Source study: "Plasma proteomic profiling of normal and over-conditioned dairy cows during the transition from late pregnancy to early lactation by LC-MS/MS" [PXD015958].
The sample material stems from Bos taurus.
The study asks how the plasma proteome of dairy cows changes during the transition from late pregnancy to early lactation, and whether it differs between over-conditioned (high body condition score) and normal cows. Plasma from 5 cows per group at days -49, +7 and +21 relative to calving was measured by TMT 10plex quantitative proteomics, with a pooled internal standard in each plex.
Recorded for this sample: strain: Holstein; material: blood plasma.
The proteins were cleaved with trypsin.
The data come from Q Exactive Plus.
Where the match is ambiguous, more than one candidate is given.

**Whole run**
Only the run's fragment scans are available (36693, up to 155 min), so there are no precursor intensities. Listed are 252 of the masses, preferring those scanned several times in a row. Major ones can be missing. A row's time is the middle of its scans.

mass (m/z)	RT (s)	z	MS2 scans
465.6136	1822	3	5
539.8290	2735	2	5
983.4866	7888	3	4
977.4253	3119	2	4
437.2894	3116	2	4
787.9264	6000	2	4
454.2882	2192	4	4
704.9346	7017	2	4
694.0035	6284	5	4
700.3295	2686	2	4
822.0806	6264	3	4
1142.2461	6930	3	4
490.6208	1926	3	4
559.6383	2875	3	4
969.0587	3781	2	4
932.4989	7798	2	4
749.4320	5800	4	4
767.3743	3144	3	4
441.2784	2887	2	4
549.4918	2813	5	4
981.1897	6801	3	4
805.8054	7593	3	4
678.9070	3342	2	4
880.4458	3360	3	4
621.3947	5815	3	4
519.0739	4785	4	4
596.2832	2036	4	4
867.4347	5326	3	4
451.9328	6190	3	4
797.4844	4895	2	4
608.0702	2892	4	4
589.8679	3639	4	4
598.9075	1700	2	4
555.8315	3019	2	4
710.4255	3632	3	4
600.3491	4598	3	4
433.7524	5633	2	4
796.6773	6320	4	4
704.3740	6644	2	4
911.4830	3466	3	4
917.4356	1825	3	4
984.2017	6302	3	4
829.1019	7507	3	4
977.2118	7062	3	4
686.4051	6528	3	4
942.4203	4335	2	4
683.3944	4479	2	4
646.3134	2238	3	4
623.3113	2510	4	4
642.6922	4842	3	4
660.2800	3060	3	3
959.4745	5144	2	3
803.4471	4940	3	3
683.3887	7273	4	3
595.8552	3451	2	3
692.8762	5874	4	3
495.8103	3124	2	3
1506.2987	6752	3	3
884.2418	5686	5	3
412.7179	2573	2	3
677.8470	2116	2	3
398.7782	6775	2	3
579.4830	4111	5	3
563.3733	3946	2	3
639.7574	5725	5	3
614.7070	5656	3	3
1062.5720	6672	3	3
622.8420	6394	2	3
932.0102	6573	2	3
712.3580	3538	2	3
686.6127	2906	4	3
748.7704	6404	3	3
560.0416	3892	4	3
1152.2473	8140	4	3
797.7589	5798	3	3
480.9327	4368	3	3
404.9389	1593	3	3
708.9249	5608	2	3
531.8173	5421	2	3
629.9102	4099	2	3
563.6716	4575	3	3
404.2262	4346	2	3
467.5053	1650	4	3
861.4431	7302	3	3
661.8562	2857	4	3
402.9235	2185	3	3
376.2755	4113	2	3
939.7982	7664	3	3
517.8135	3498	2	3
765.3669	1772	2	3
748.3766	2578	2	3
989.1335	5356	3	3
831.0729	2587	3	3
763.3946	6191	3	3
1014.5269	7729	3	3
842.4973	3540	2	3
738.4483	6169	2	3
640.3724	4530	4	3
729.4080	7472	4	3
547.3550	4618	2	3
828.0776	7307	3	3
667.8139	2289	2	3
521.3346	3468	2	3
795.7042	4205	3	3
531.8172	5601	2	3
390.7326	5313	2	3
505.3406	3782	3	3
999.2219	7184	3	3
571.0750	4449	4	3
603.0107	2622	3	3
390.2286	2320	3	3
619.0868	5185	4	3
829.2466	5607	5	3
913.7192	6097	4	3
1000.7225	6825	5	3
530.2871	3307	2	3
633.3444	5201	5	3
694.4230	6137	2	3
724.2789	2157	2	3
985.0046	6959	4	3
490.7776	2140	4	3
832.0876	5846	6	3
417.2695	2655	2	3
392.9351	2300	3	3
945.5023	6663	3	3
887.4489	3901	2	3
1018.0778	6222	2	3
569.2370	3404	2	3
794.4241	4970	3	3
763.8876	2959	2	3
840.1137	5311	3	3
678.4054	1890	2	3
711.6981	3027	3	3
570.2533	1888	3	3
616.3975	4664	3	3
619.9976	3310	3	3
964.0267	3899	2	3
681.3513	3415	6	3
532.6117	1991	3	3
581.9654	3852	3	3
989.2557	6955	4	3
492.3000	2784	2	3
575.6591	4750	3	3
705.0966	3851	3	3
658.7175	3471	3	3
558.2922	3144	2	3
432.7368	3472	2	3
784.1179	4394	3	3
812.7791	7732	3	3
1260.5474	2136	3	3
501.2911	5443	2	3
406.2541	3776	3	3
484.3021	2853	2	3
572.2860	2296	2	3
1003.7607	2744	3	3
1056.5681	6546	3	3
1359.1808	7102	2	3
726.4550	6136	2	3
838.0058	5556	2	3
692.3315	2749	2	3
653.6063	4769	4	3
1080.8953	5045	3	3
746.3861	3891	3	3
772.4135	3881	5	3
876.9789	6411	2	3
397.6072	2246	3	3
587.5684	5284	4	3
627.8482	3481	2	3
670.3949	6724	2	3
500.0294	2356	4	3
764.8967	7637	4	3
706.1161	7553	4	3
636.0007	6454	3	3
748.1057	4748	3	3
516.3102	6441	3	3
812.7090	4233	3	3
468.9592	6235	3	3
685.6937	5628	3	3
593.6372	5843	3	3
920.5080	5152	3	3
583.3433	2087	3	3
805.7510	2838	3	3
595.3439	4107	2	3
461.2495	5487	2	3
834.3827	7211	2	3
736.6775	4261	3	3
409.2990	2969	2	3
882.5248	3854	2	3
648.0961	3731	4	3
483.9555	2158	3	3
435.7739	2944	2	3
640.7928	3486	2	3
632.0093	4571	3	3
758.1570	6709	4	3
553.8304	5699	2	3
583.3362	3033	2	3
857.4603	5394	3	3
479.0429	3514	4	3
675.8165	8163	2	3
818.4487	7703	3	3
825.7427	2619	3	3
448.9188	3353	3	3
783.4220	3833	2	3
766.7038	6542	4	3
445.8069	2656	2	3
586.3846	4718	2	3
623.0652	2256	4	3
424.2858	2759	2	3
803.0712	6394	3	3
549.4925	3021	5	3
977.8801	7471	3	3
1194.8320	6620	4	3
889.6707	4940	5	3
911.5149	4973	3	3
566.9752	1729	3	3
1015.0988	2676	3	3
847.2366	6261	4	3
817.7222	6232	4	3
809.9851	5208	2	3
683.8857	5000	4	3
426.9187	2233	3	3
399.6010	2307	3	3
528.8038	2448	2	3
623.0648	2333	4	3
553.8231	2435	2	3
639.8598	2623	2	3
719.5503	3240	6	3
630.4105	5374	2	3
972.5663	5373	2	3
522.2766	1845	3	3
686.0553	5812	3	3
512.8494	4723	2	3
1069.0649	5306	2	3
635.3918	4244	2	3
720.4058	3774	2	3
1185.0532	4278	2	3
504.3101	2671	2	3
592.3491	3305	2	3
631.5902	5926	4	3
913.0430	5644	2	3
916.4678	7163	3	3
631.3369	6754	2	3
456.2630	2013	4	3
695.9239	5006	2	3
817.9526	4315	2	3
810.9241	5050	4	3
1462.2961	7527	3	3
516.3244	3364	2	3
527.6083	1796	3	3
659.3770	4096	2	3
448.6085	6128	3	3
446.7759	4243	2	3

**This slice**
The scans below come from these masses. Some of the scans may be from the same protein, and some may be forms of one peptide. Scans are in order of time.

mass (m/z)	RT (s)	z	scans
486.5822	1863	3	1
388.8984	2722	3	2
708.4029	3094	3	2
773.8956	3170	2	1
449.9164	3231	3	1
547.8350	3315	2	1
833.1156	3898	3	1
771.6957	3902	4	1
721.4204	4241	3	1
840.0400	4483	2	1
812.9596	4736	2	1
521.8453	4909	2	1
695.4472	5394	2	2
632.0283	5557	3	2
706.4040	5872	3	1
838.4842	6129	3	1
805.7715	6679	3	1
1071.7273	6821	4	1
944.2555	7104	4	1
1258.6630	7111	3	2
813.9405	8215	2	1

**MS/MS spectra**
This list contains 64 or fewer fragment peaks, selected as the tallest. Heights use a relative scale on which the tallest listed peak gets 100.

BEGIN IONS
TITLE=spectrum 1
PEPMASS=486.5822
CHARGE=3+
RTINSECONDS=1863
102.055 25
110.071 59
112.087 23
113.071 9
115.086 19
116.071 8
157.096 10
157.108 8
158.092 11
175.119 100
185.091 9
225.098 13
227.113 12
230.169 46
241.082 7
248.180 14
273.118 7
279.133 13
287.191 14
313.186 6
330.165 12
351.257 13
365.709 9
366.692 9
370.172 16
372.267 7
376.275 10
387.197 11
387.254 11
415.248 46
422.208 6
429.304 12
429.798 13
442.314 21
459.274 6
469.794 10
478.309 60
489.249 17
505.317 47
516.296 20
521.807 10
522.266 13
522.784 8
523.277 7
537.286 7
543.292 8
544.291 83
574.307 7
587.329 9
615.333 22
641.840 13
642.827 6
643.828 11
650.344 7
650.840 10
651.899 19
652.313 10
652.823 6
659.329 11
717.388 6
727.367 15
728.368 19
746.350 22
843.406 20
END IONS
Peak annotations: 279.133 -> y2; 522.266 -> y4; 659.329 -> y5; 330.165 -> y5++; 746.350 -> y6; 843.406 -> y7; 422.208 -> y7++; 287.191 -> b1; 415.248 -> b2; 544.291 -> b3; 615.333 -> b4; 387.254 -> a2; 516.296 -> a3; 102.055 -> Imm-E; 110.071 -> Imm-H; 112.087 -> Imm-R-NH3; 230.169 -> cleaved tag
Suggested sequence: (tmt)-GQEAPSHSRPY 99%
From: Complement factor D (CFD, Q3T0A3)

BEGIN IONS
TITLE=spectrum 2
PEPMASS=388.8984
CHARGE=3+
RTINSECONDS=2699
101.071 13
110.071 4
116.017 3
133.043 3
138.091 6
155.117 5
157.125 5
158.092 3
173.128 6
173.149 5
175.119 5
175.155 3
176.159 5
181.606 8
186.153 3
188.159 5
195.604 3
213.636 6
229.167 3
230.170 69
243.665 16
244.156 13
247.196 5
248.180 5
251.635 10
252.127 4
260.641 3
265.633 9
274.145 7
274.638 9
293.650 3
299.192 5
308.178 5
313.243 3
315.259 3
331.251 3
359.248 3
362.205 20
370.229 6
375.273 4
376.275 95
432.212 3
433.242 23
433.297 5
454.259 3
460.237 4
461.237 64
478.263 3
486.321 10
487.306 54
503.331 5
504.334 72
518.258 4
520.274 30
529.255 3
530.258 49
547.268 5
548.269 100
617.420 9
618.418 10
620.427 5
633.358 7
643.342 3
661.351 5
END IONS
Peak annotations: 376.275 -> y1; 504.334 -> y3; 617.420 -> y4; 548.269 -> b3; 661.351 -> b4; 359.248 -> y1-NH3; 486.321 -> y3-H2O; 487.306 -> y3-NH3; 244.156 -> y3-NH3++; 370.229 -> b2-H2O; 530.258 -> b3-H2O; 643.342 -> b4-H2O; 520.274 -> a3; 633.358 -> a4; 133.043 -> Imm-C(cam); 230.170 -> cleaved tag
Suggested sequence: (tmt)-TGC(cam)IGAK(tmt) 75%
From: Large ribosomal subunit protein uL5 (RPL11, Q3T087), if the peptide is right

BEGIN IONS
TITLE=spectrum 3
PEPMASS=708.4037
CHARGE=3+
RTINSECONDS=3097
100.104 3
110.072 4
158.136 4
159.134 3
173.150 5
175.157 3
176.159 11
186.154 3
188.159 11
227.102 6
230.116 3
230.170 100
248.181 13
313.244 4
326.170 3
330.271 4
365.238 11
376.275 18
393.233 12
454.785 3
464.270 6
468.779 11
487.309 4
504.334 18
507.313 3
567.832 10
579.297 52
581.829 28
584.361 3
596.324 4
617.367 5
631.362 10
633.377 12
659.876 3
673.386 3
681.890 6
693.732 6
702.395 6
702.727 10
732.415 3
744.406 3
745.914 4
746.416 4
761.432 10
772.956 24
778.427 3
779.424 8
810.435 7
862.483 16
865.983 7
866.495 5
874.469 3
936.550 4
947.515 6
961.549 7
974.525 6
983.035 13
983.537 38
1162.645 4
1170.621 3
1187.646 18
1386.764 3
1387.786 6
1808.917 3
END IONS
Peak annotations: 376.275 -> y1; 504.334 -> y2; 633.377 -> y3; 761.432 -> y4; 862.483 -> y5; 961.549 -> y6; 1187.646 -> y8; 772.956 -> y9++; 865.983 -> y11++; 393.233 -> b1; 464.270 -> b2; 579.297 -> b3; 936.550 -> b4; 468.779 -> b4++; 1162.645 -> b6; 581.829 -> b6++; 631.362 -> b7++; 681.890 -> b8++; 745.914 -> b9++; 810.435 -> b10++; 874.469 -> b11++; 487.309 -> y2-NH3; 744.406 -> y4-NH3; 1170.621 -> y8-NH3; 365.238 -> a1; 702.395 -> precursor-H2O+++; 702.727 -> precursor-NH3+++; 227.102 -> PE internal; 326.170 -> PEV internal; 584.361 -> K(tmt)PE internal; 230.170 -> cleaved tag; 746.416 -> b9++ isotope
Suggested sequence: (tmt)-YADK(tmt)PEVTQEQK(tmt) 99%
From: Alpha-1-acid glycoprotein (ORM1, Q3SZR3)

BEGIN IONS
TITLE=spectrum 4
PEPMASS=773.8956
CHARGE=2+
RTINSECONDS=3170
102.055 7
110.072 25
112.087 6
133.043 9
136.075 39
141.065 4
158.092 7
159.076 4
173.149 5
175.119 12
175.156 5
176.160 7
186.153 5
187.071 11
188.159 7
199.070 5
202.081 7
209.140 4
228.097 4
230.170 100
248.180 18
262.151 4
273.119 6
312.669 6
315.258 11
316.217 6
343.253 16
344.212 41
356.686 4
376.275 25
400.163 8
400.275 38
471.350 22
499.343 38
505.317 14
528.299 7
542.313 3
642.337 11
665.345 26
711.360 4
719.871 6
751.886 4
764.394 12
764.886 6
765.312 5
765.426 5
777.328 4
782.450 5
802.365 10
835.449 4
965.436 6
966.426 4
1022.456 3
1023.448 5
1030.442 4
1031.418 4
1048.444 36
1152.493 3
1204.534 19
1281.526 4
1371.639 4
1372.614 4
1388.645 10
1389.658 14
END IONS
Peak annotations: 175.119 -> y1; 262.151 -> y2; 1048.444 -> y10; 1204.534 -> y12; 343.253 -> b1; 400.275 -> b2; 499.343 -> b3; 158.092 -> y1-NH3; 1030.442 -> y10-H2O; 1031.418 -> y10-NH3; 315.258 -> a1; 471.350 -> a3; 764.886 -> precursor-H2O++; 102.055 -> Imm-E; 112.087 -> Imm-R-NH3; 133.043 -> Imm-C(cam); 230.170 -> cleaved tag
Suggested sequence: (tmt)-LGVPGEGQGC(cam)TSR 99%
From: Angiotensinogen (AGT, P01017)

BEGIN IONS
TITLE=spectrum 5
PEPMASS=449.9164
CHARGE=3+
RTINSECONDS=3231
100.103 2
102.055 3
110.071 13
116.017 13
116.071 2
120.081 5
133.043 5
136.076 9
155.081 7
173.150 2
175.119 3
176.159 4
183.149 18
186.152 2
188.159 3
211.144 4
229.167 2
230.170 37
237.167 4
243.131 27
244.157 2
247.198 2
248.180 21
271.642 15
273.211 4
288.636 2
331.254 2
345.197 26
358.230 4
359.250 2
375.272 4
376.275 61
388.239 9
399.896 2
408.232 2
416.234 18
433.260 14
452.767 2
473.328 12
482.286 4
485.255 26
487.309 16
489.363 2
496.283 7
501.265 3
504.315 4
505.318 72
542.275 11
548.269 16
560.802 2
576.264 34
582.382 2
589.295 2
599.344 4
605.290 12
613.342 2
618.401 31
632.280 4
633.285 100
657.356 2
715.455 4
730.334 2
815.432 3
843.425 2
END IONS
Peak annotations: 376.275 -> y1; 505.318 -> y2; 618.401 -> y3; 715.455 -> y4; 358.230 -> y4++; 345.197 -> b1; 416.234 -> b2; 576.264 -> b3; 633.285 -> b4; 730.334 -> b5; 843.425 -> b6; 359.250 -> y1-NH3; 487.309 -> y2-H2O; 244.157 -> y2-H2O++; 388.239 -> a2; 548.269 -> a3; 605.290 -> a4; 815.432 -> a6; 155.081 -> GP internal; 183.149 -> PL-CO internal; 211.144 -> PL internal; 102.055 -> Imm-E; 133.043 -> Imm-C(cam); 230.170 -> cleaved tag
Suggested sequence: (tmt)-DAC(cam)GPLEK(tmt) 99%
From: Alpha-1-acid glycoprotein (ORM1, Q3SZR3)

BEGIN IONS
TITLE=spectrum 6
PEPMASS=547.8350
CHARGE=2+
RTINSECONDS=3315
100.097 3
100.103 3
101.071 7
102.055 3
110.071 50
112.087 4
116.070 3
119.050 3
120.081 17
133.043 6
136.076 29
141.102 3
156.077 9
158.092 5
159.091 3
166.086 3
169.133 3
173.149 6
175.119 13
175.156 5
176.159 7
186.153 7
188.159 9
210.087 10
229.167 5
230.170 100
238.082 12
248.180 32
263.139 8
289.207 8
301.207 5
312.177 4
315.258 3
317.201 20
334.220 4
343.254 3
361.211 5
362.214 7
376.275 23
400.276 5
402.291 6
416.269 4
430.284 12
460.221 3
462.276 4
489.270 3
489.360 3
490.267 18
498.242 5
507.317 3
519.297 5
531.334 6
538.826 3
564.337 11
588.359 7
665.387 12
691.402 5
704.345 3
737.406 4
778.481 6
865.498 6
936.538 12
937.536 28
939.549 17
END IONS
Peak annotations: 175.119 -> y1; 430.284 -> y4; 343.254 -> b1; 400.276 -> b2; 665.387 -> b5; 778.481 -> b6; 158.092 -> y1-NH3; 315.258 -> a1; 538.826 -> precursor-H2O++; 110.071 -> Imm-H; 112.087 -> Imm-R-NH3; 230.170 -> cleaved tag
Suggested sequence: (tmt)-LGAHGLAAR 50%
From: Apelin (APLN, A0A452DJT3), if the peptide is right

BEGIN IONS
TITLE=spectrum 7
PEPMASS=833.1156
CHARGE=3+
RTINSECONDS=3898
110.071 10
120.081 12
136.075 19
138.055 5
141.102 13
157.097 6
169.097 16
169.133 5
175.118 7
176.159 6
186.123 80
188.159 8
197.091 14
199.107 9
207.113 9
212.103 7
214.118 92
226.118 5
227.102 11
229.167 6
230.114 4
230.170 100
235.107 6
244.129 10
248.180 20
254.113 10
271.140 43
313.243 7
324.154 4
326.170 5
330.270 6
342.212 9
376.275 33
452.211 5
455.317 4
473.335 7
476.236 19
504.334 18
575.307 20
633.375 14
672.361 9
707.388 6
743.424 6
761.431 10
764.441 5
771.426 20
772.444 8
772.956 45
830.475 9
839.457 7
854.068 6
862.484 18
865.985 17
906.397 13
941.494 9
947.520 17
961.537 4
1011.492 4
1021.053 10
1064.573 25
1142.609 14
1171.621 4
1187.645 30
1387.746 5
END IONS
Relative to scan 3, the neutral mass is about 374.14 Da heavier. The peaks in common include scan 3's y1, y2, y3, y4, y5, y8, y9++ and y11++.
Peak annotations: 376.275 -> y1; 504.334 -> y2; 633.375 -> y3; 761.431 -> y4; 862.484 -> y5; 1187.645 -> y8; 772.956 -> y9++; 830.475 -> y10++; 865.985 -> y11++; 947.520 -> y12++; 1021.053 -> y13++; 1064.573 -> y14++; 1142.609 -> y16++; 214.118 -> b2; 271.140 -> b3; 743.424 -> y4-H2O; 764.441 -> y9-NH3++; 197.091 -> b2-NH3; 254.113 -> b3-NH3; 186.123 -> a2; 157.097 -> VG internal; 199.107 -> PE-CO internal; 207.113 -> SF-CO internal; 212.103 -> TQ-H2O internal; 226.118 -> GVS-H2O internal; 227.102 -> PE internal; 230.114 -> TQ internal; 235.107 -> SF internal; 244.129 -> GVS internal; 326.170 -> PEV internal; 455.317 -> K(tmt)P internal; 707.388 -> YADK(tmt) internal; 120.081 -> Imm-F; 136.075 -> Imm-Y; 230.170 -> cleaved tag
Suggested sequence: NVGVSFYADK(tmt)PEVTQEQK(tmt) 99%
From: Alpha-1-acid glycoprotein (ORM1, Q3SZR3)

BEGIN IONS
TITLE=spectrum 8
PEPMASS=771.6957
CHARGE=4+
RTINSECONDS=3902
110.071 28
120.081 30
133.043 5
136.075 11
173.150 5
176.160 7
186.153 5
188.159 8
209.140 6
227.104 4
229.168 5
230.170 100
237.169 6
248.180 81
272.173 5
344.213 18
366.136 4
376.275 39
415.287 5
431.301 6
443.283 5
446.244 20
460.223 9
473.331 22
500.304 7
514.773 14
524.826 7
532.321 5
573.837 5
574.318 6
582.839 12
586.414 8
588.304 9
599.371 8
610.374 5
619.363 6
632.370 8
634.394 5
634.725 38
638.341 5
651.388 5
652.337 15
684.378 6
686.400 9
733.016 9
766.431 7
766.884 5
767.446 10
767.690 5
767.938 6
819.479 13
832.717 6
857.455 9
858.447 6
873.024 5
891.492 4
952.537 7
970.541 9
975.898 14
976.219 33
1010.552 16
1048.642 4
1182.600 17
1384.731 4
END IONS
Peak annotations: 376.275 -> y1; 431.301 -> y3++; 610.374 -> y6++; 634.725 -> y10+++; 344.213 -> b1; 443.283 -> b2; 500.304 -> b3; 599.371 -> b4; 686.400 -> b5; 1182.600 -> b9; 651.388 -> y7-NH3++; 415.287 -> a2; 767.446 -> precursor-NH3++++; 120.081 -> Imm-F; 136.075 -> Imm-Y; 230.170 -> cleaved tag; 767.690 -> precursor-NH3++++ isotope; 767.938 -> precursor-NH3++++ 2nd isotope
Suggested sequence: (tmt)-NVGVSFYADK(tmt)PEVTQEQK(tmt)K(tmt) 99%
From: Alpha-1-acid glycoprotein (ORM1, Q3SZR3)

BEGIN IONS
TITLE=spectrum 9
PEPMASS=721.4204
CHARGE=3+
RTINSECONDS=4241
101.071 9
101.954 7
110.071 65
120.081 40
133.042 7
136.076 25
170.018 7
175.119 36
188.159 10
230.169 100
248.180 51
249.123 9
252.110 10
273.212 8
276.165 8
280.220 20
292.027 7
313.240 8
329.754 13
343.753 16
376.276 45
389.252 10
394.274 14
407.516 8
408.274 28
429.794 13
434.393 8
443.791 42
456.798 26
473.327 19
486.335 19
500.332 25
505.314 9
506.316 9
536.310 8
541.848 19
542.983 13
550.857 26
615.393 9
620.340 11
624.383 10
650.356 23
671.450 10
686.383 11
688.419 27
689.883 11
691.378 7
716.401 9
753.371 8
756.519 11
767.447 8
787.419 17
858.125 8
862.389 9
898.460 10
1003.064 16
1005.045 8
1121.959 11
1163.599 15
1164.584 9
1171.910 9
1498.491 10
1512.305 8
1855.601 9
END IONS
Peak annotations: 175.119 -> y1; 276.165 -> y2; 389.252 -> y3; 536.310 -> y4; 650.356 -> y5; 787.419 -> y6; 1163.599 -> y9; 343.753 -> b2++; 408.274 -> b3++; 443.791 -> b4++; 500.332 -> b5++; 550.857 -> b6++; 624.383 -> b7++; 688.419 -> b8++; 898.460 -> y7-NH3; 541.848 -> b6-H2O++; 615.393 -> b7-H2O++; 101.071 -> Imm-Q; 110.071 -> Imm-H; 120.081 -> Imm-F; 230.169 -> cleaved tag
Suggested sequence: (tmt)-K(tmt)VEALTFQHNFLTR 99%
From: Angiotensinogen (AGT, P01017)

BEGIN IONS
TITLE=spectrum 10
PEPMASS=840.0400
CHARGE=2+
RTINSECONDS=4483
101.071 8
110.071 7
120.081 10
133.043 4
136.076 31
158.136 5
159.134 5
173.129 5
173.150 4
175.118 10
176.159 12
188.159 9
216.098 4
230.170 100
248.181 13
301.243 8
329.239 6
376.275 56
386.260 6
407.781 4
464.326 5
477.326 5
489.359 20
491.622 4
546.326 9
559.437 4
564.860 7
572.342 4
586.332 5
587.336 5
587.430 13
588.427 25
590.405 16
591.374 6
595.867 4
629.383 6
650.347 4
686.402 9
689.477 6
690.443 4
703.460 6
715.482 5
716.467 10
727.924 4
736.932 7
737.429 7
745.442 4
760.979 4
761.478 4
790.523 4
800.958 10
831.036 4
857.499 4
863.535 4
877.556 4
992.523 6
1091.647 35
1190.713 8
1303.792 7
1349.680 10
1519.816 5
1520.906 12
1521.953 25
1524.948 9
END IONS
Peak annotations: 376.275 -> y1; 489.359 -> y2; 588.427 -> y3; 703.460 -> y4; 587.430 -> b1; 716.467 -> b2; 863.535 -> b3; 1091.647 -> b5; 546.326 -> b5++; 1190.713 -> b6; 595.867 -> b6++; 1303.792 -> b7; 559.437 -> a1; 831.036 -> precursor-H2O++; 120.081 -> Imm-F; 230.170 -> cleaved tag
Suggested sequence: (tmt)-K(tmt)EFLDVIK(tmt) 99%
From: Alpha-1-acid glycoprotein (ORM1, Q3SZR3)

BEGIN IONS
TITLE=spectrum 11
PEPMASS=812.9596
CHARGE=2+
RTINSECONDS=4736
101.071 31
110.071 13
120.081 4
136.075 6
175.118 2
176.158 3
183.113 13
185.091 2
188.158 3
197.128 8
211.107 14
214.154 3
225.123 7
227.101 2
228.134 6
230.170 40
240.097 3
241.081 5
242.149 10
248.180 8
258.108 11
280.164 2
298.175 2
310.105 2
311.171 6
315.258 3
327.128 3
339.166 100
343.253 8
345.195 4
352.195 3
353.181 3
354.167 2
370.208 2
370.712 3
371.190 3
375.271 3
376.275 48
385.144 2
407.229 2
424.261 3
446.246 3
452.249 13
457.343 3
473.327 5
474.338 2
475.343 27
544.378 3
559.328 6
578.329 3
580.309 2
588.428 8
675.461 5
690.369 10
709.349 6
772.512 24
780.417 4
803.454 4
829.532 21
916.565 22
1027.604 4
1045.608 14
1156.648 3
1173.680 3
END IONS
Peak annotations: no ion series assigned
Suggested sequence: unidentified

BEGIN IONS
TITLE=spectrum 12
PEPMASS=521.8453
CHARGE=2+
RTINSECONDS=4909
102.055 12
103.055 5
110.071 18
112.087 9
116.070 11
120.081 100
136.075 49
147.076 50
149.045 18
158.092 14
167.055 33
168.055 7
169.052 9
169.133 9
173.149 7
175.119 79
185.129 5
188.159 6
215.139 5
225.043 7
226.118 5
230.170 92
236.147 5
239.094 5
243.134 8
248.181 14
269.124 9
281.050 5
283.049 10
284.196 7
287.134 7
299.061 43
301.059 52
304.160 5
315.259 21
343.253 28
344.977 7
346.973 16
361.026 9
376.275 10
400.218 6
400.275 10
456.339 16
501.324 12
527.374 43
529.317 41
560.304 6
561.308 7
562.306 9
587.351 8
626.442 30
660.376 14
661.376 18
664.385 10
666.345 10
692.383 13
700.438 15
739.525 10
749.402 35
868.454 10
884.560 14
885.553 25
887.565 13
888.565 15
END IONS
Peak annotations: 175.119 -> y1; 304.160 -> y2; 587.351 -> y5; 700.438 -> y6; 343.253 -> b1; 456.339 -> b2; 527.374 -> b3; 626.442 -> b4; 739.525 -> b5; 158.092 -> y1-NH3; 287.134 -> y2-NH3; 400.218 -> y3-NH3; 315.259 -> a1; 284.196 -> LAV internal; 102.055 -> Imm-E; 112.087 -> Imm-R-NH3; 230.170 -> cleaved tag
Suggested sequence: (tmt)-LLAVLER 99%
From: Angiotensinogen (AGT, P01017)

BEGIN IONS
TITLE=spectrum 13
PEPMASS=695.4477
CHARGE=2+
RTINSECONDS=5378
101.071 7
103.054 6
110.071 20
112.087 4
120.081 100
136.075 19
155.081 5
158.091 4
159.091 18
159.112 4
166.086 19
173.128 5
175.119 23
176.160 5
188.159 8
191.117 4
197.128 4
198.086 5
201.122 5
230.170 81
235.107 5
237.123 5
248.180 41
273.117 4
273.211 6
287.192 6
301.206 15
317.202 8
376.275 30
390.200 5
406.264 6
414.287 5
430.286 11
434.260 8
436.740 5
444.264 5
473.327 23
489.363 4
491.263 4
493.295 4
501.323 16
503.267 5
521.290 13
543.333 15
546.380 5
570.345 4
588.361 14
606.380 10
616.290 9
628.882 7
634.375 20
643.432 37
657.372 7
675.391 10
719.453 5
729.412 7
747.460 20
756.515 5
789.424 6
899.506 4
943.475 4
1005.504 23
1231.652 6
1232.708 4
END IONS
Peak annotations: 376.275 -> y1; 489.363 -> y2; 546.380 -> y3; 643.432 -> y4; 756.515 -> y5; 287.192 -> b1; 434.260 -> b2; 521.290 -> b3; 634.375 -> b4; 747.460 -> b5; 406.264 -> a2; 493.295 -> a3; 606.380 -> a4; 120.081 -> Imm-F; 230.170 -> cleaved tag
Suggested sequence: (tmt)-GFSLLPGLK(tmt) 99%
From: Angiotensinogen (AGT, P01017)

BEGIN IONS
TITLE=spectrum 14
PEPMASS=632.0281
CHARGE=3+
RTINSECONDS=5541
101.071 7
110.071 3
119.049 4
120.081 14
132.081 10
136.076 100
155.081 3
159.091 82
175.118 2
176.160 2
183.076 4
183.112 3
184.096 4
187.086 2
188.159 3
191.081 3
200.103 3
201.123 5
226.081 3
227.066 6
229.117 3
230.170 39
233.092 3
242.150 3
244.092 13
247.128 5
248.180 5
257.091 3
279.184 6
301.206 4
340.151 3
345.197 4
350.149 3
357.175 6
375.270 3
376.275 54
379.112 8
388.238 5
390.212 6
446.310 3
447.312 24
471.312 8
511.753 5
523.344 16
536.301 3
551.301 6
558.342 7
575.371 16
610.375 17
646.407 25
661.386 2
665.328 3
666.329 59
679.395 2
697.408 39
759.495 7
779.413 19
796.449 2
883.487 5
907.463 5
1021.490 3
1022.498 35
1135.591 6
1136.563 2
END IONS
Peak annotations: 376.275 -> y1; 447.312 -> y2; 575.371 -> y3; 646.407 -> y4; 759.495 -> y5; 301.206 -> b1; 388.238 -> b2; 551.301 -> b3; 666.329 -> b4; 779.413 -> b5; 907.463 -> b6; 1022.498 -> b7; 1135.591 -> b8; 200.103 -> AQ internal; 201.123 -> DL-CO internal; 229.117 -> DL internal; 242.150 -> LQ internal; 244.092 -> QD internal; 357.175 -> DLQ internal; 101.071 -> Imm-Q; 136.076 -> Imm-Y; 230.170 -> cleaved tag
Suggested sequence: (tmt)-ASYDLQDLLAQAK(tmt) 99%
From: Angiotensinogen (AGT, P01017)

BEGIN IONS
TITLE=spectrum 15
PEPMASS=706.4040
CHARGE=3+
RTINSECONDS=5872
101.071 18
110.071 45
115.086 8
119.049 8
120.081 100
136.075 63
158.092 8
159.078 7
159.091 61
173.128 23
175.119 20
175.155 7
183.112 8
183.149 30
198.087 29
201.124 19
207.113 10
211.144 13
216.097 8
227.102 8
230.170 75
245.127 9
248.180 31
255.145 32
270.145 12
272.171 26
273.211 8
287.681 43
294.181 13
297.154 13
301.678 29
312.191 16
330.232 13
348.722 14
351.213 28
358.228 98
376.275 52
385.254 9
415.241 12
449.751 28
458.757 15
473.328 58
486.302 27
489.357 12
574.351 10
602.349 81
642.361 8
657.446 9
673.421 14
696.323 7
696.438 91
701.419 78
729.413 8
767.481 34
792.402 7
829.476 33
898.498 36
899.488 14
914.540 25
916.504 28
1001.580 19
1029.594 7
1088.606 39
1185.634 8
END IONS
Peak annotations: 175.119 -> y1; 272.171 -> y2; 385.254 -> y3; 486.302 -> y4; 696.438 -> y6; 348.722 -> y6++; 767.481 -> y7; 914.540 -> y8; 1001.580 -> y9; 1088.606 -> y10; 358.228 -> b1; 602.349 -> b3; 701.419 -> b4; 829.476 -> b5; 916.504 -> b6; 1029.594 -> b7; 158.092 -> y1-NH3; 255.145 -> y2-NH3; 898.498 -> b6-H2O; 899.488 -> b6-NH3; 1185.634 -> b9-H2O; 330.232 -> a1; 574.351 -> a3; 673.421 -> a4; 173.128 -> SL-CO internal; 183.112 -> SL-H2O internal; 183.149 -> PI-CO internal; 198.087 -> QS-H2O internal; 201.124 -> SL internal; 211.144 -> PI internal; 216.097 -> QS internal; 245.127 -> PF internal; 294.181 -> PIT-H2O internal; 312.191 -> PIT internal; 101.071 -> Imm-Q; 120.081 -> Imm-F; 230.170 -> cleaved tag
Suggested sequence: (tmt)-QPFVQSLSSFAPITLPR 99%
From: Angiotensinogen (AGT, P01017)

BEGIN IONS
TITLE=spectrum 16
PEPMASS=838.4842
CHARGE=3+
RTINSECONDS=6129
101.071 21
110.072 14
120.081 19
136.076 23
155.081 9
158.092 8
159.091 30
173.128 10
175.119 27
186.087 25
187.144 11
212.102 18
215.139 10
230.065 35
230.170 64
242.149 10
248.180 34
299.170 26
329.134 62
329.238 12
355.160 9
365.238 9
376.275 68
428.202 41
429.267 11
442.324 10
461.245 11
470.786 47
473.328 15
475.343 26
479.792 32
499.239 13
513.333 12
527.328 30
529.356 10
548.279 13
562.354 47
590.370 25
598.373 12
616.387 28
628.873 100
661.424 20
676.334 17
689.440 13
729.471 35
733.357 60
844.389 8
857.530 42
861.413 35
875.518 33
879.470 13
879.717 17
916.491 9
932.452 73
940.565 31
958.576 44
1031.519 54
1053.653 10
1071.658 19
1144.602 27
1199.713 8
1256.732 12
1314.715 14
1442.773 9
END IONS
Peak annotations: 175.119 -> y1; 461.245 -> y4; 548.279 -> y5; 676.334 -> y7; 733.357 -> y8; 861.413 -> y9; 932.452 -> y10; 1031.519 -> y11; 1144.602 -> y12; 1314.715 -> y14; 1442.773 -> y15; 329.238 -> b1; 442.324 -> b2; 529.356 -> b3; 616.387 -> b4; 729.471 -> b5; 857.530 -> b6; 958.576 -> b7; 1071.658 -> b8; 1199.713 -> b9; 1256.732 -> b10; 158.092 -> y1-NH3; 844.389 -> y9-NH3; 598.373 -> b4-H2O; 940.565 -> b7-H2O; 1053.653 -> b8-H2O; 186.087 -> GGA internal; 299.170 -> IQG internal; 101.071 -> Imm-Q; 230.170 -> cleaved tag
Suggested sequence: (tmt)-VLSSLQTIQGLLVAQGGASSQAR 90%
From: Angiotensinogen (AGT, P01017)

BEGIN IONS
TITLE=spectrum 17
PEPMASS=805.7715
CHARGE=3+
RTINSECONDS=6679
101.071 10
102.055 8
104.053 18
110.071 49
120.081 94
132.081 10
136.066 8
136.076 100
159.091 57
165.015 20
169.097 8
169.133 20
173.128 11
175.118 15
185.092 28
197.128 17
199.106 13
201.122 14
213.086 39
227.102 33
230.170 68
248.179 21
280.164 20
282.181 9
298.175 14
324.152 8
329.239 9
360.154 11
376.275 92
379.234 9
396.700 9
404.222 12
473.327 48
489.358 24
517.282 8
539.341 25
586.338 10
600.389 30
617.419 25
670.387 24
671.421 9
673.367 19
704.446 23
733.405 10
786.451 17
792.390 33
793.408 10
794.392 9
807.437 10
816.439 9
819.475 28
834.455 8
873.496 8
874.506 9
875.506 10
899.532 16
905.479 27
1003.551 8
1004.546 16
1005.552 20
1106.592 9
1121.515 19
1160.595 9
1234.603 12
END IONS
Peak annotations: 376.275 -> y1; 539.341 -> y2; 670.387 -> y3; 807.437 -> y4; 404.222 -> y4++; 517.282 -> b3; 673.367 -> b5; 786.451 -> b6; 899.532 -> b7; 102.055 -> Imm-E; 104.053 -> Imm-M; 110.071 -> Imm-H; 120.081 -> Imm-F; 136.076 -> Imm-Y; 230.170 -> cleaved tag
Suggested sequence: (tmt)-ASEVGLLLNFMGFHMYK(tmt) 99%
From: Angiotensinogen (AGT, P01017)

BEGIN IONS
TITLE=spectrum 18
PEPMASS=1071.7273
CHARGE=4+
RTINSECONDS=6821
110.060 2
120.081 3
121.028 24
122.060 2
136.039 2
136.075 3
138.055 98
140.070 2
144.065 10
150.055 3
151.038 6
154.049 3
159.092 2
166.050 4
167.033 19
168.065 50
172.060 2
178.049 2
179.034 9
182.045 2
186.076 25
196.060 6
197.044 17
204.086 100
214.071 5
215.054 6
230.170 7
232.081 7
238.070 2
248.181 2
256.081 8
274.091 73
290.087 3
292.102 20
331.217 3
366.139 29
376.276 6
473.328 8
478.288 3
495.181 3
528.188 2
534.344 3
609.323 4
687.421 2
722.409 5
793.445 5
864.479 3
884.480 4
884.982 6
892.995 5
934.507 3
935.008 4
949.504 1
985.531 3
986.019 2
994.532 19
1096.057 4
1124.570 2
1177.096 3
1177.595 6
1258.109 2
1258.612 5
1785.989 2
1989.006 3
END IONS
Peak annotations: 376.276 -> y1; 534.344 -> y3; 331.217 -> b1; 478.288 -> b2; 609.323 -> b3; 722.409 -> b4; 793.445 -> b5; 864.479 -> b6; 138.055 -> HexNAc fragment; 144.065 -> HexNAc fragment; 168.065 -> HexNAc-2H2O; 186.076 -> HexNAc-H2O; 204.086 -> HexNAc; 366.139 -> HexHexNAc; 528.188 -> Hex2HexNAc; 892.995 -> Y0++; 994.532 -> Y1++; 1096.057 -> Y2++; 1177.096 -> Y3++; 1258.109 -> Y4++; 120.081 -> Imm-F; 159.092 -> Imm-W; 230.170 -> cleaved tag; 1177.595 -> Y3++ isotope; 1258.612 -> Y4++ isotope
Suggested sequence: (tmt)-TFMLAASWNGTK(tmt) plus an N-glycan near 2499 Da; its composition is open 90%
From: Alpha-1-acid glycoprotein (ORM1, Q3SZR3)

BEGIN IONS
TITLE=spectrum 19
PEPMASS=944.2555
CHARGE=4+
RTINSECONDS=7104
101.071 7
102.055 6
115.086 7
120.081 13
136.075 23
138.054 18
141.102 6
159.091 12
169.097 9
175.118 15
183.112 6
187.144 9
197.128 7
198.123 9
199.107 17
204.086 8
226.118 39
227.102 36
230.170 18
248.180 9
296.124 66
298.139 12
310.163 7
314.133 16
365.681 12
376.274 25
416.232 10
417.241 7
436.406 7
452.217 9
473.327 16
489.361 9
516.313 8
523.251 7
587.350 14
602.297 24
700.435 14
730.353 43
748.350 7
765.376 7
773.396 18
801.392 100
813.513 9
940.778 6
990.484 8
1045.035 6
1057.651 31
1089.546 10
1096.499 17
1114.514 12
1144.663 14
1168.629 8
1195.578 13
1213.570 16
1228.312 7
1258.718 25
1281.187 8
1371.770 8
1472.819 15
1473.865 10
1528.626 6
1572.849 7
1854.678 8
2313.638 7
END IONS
Compared with scan 12, this peptide measures about 2731.32 Da heavier. Recurring here: scan 12's y1, y5 and y6.
Peak annotations: 175.118 -> y1; 417.241 -> y3; 516.313 -> y4; 587.350 -> y5; 700.435 -> y6; 813.513 -> y7; 1057.651 -> y9; 1144.663 -> y10; 1258.718 -> y11; 1371.770 -> y12; 1472.819 -> y13; 1168.629 -> y22++; 1281.187 -> y24++; 416.232 -> b2; 602.297 -> b4; 730.353 -> b5; 801.392 -> b6; 1114.514 -> b9; 1213.570 -> b10; 1096.499 -> b9-H2O; 1195.578 -> b10-H2O; 773.396 -> a6; 141.102 -> AP-CO internal; 169.097 -> AP internal; 197.128 -> VP internal; 198.123 -> PQ-CO internal; 199.107 -> PE-CO internal; 226.118 -> PQ internal; 227.102 -> PE internal; 296.124 -> PES-H2O internal; 298.139 -> APE internal; 314.133 -> PES internal; 523.251 -> PAGPEA internal; 101.071 -> Imm-Q; 102.055 -> Imm-E; 120.081 -> Imm-F; 230.170 -> cleaved tag
Suggested sequence: (tmt)-ADGEQAPESVPQPAGPEALEVTLNSPFLLAVLER 90%
From: Angiotensinogen (AGT, P01017)

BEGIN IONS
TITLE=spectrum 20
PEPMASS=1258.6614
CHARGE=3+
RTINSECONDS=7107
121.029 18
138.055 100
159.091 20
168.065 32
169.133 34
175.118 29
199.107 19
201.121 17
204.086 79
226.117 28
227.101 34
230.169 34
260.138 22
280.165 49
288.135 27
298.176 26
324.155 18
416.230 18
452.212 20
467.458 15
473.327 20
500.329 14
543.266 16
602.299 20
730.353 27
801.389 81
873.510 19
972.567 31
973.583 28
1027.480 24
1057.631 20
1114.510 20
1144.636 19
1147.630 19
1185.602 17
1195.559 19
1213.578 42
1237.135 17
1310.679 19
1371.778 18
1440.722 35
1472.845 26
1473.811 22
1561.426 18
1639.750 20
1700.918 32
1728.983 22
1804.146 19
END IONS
Same neutral mass as scan 19, at another charge and at about the same time. The peaks in common include that scan's b5, b6, b9, b10, y1, y9, y12 and y13.
Peak annotations: 175.118 -> y1; 1057.631 -> y9; 1371.778 -> y12; 1472.845 -> y13; 1700.918 -> y15; 416.230 -> b2; 602.299 -> b4; 730.353 -> b5; 801.389 -> b6; 1027.480 -> b8; 1114.510 -> b9; 1213.578 -> b10; 1195.559 -> b10-H2O; 226.117 -> PAG internal; 452.212 -> PAGPE internal; 230.169 -> cleaved tag
Suggested sequence: (tmt)-ADGEQAPESVPQPAGPEALEVTLNSPFLLAVLER 90%
From: Angiotensinogen (AGT, P01017)

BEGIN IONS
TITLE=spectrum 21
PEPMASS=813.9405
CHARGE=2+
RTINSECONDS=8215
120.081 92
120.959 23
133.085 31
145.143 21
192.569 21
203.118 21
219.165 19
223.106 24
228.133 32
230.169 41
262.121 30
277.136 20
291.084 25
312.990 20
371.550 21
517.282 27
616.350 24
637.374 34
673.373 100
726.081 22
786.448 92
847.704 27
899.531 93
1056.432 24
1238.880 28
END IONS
Against scan 17, this peptide measures about 788.43 Da lighter. Recurring here: that scan's b3, b5, b6 and b7.
Peak annotations: 223.106 -> y2; 517.282 -> b3; 616.350 -> b4; 673.373 -> b5; 786.448 -> b6; 899.531 -> b7; 228.133 -> LN internal; 120.081 -> Imm-F; 230.169 -> cleaved tag
Suggested sequence: (tmt)-ASEVGLLLNFMGF 99%
From: Angiotensinogen (AGT, P01017)

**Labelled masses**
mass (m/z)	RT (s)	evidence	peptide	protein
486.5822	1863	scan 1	(tmt)-GQEAPSHSRPY	CFD
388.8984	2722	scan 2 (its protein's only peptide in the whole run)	(tmt)-TGC(cam)IGAK(tmt) (uncertain)	RPL11, if the peptide is right (rests on one peptide)
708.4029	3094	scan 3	(tmt)-YADK(tmt)PEVTQEQK(tmt)	ORM1
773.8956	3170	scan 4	(tmt)-LGVPGEGQGC(cam)TSR	AGT
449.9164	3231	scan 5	(tmt)-DAC(cam)GPLEK(tmt)	ORM1
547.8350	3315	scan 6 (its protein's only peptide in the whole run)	(tmt)-LGAHGLAAR (uncertain)	APLN, if the peptide is right (rests on one peptide)
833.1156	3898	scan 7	NVGVSFYADK(tmt)PEVTQEQK(tmt)	ORM1
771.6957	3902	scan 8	(tmt)-NVGVSFYADK(tmt)PEVTQEQK(tmt)K(tmt)	ORM1
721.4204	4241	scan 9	(tmt)-K(tmt)VEALTFQHNFLTR	AGT
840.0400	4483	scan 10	(tmt)-K(tmt)EFLDVIK(tmt)	ORM1
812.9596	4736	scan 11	unassigned	-
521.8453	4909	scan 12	(tmt)-LLAVLER	AGT
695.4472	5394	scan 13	(tmt)-GFSLLPGLK(tmt)	AGT
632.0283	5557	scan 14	(tmt)-ASYDLQDLLAQAK(tmt)	AGT
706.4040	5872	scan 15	(tmt)-QPFVQSLSSFAPITLPR	AGT
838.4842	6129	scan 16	(tmt)-VLSSLQTIQGLLVAQGGASSQAR	AGT
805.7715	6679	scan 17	(tmt)-ASEVGLLLNFMGFHMYK(tmt)	AGT
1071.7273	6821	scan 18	(tmt)-TFMLAASWNGTK(tmt) plus an N-glycan near 2499 Da; its composition is open	ORM1
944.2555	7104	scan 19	(tmt)-ADGEQAPESVPQPAGPEALEVTLNSPFLLAVLER	AGT
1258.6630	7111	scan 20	(tmt)-ADGEQAPESVPQPAGPEALEVTLNSPFLLAVLER	AGT
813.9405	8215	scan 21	(tmt)-ASEVGLLLNFMGF	AGT

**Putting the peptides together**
- Scans 3, 5, 7, 8, 10 and 18: 6 peptides of Alpha-1-acid glycoprotein (ORM1, Q3SZR3). These scans cover residues 128-165 and 182-189 of its 202 residues.
- Scans 4, 9, 12, 13, 14, 15, 16, 17, 19, 20 and 21: 10 peptides of Angiotensinogen (AGT, P01017). These scans cover residues 94-110, 152-164, 170-192, 211-227, 281-289, 346-359, 379-391 and 425-458 of its 476 residues.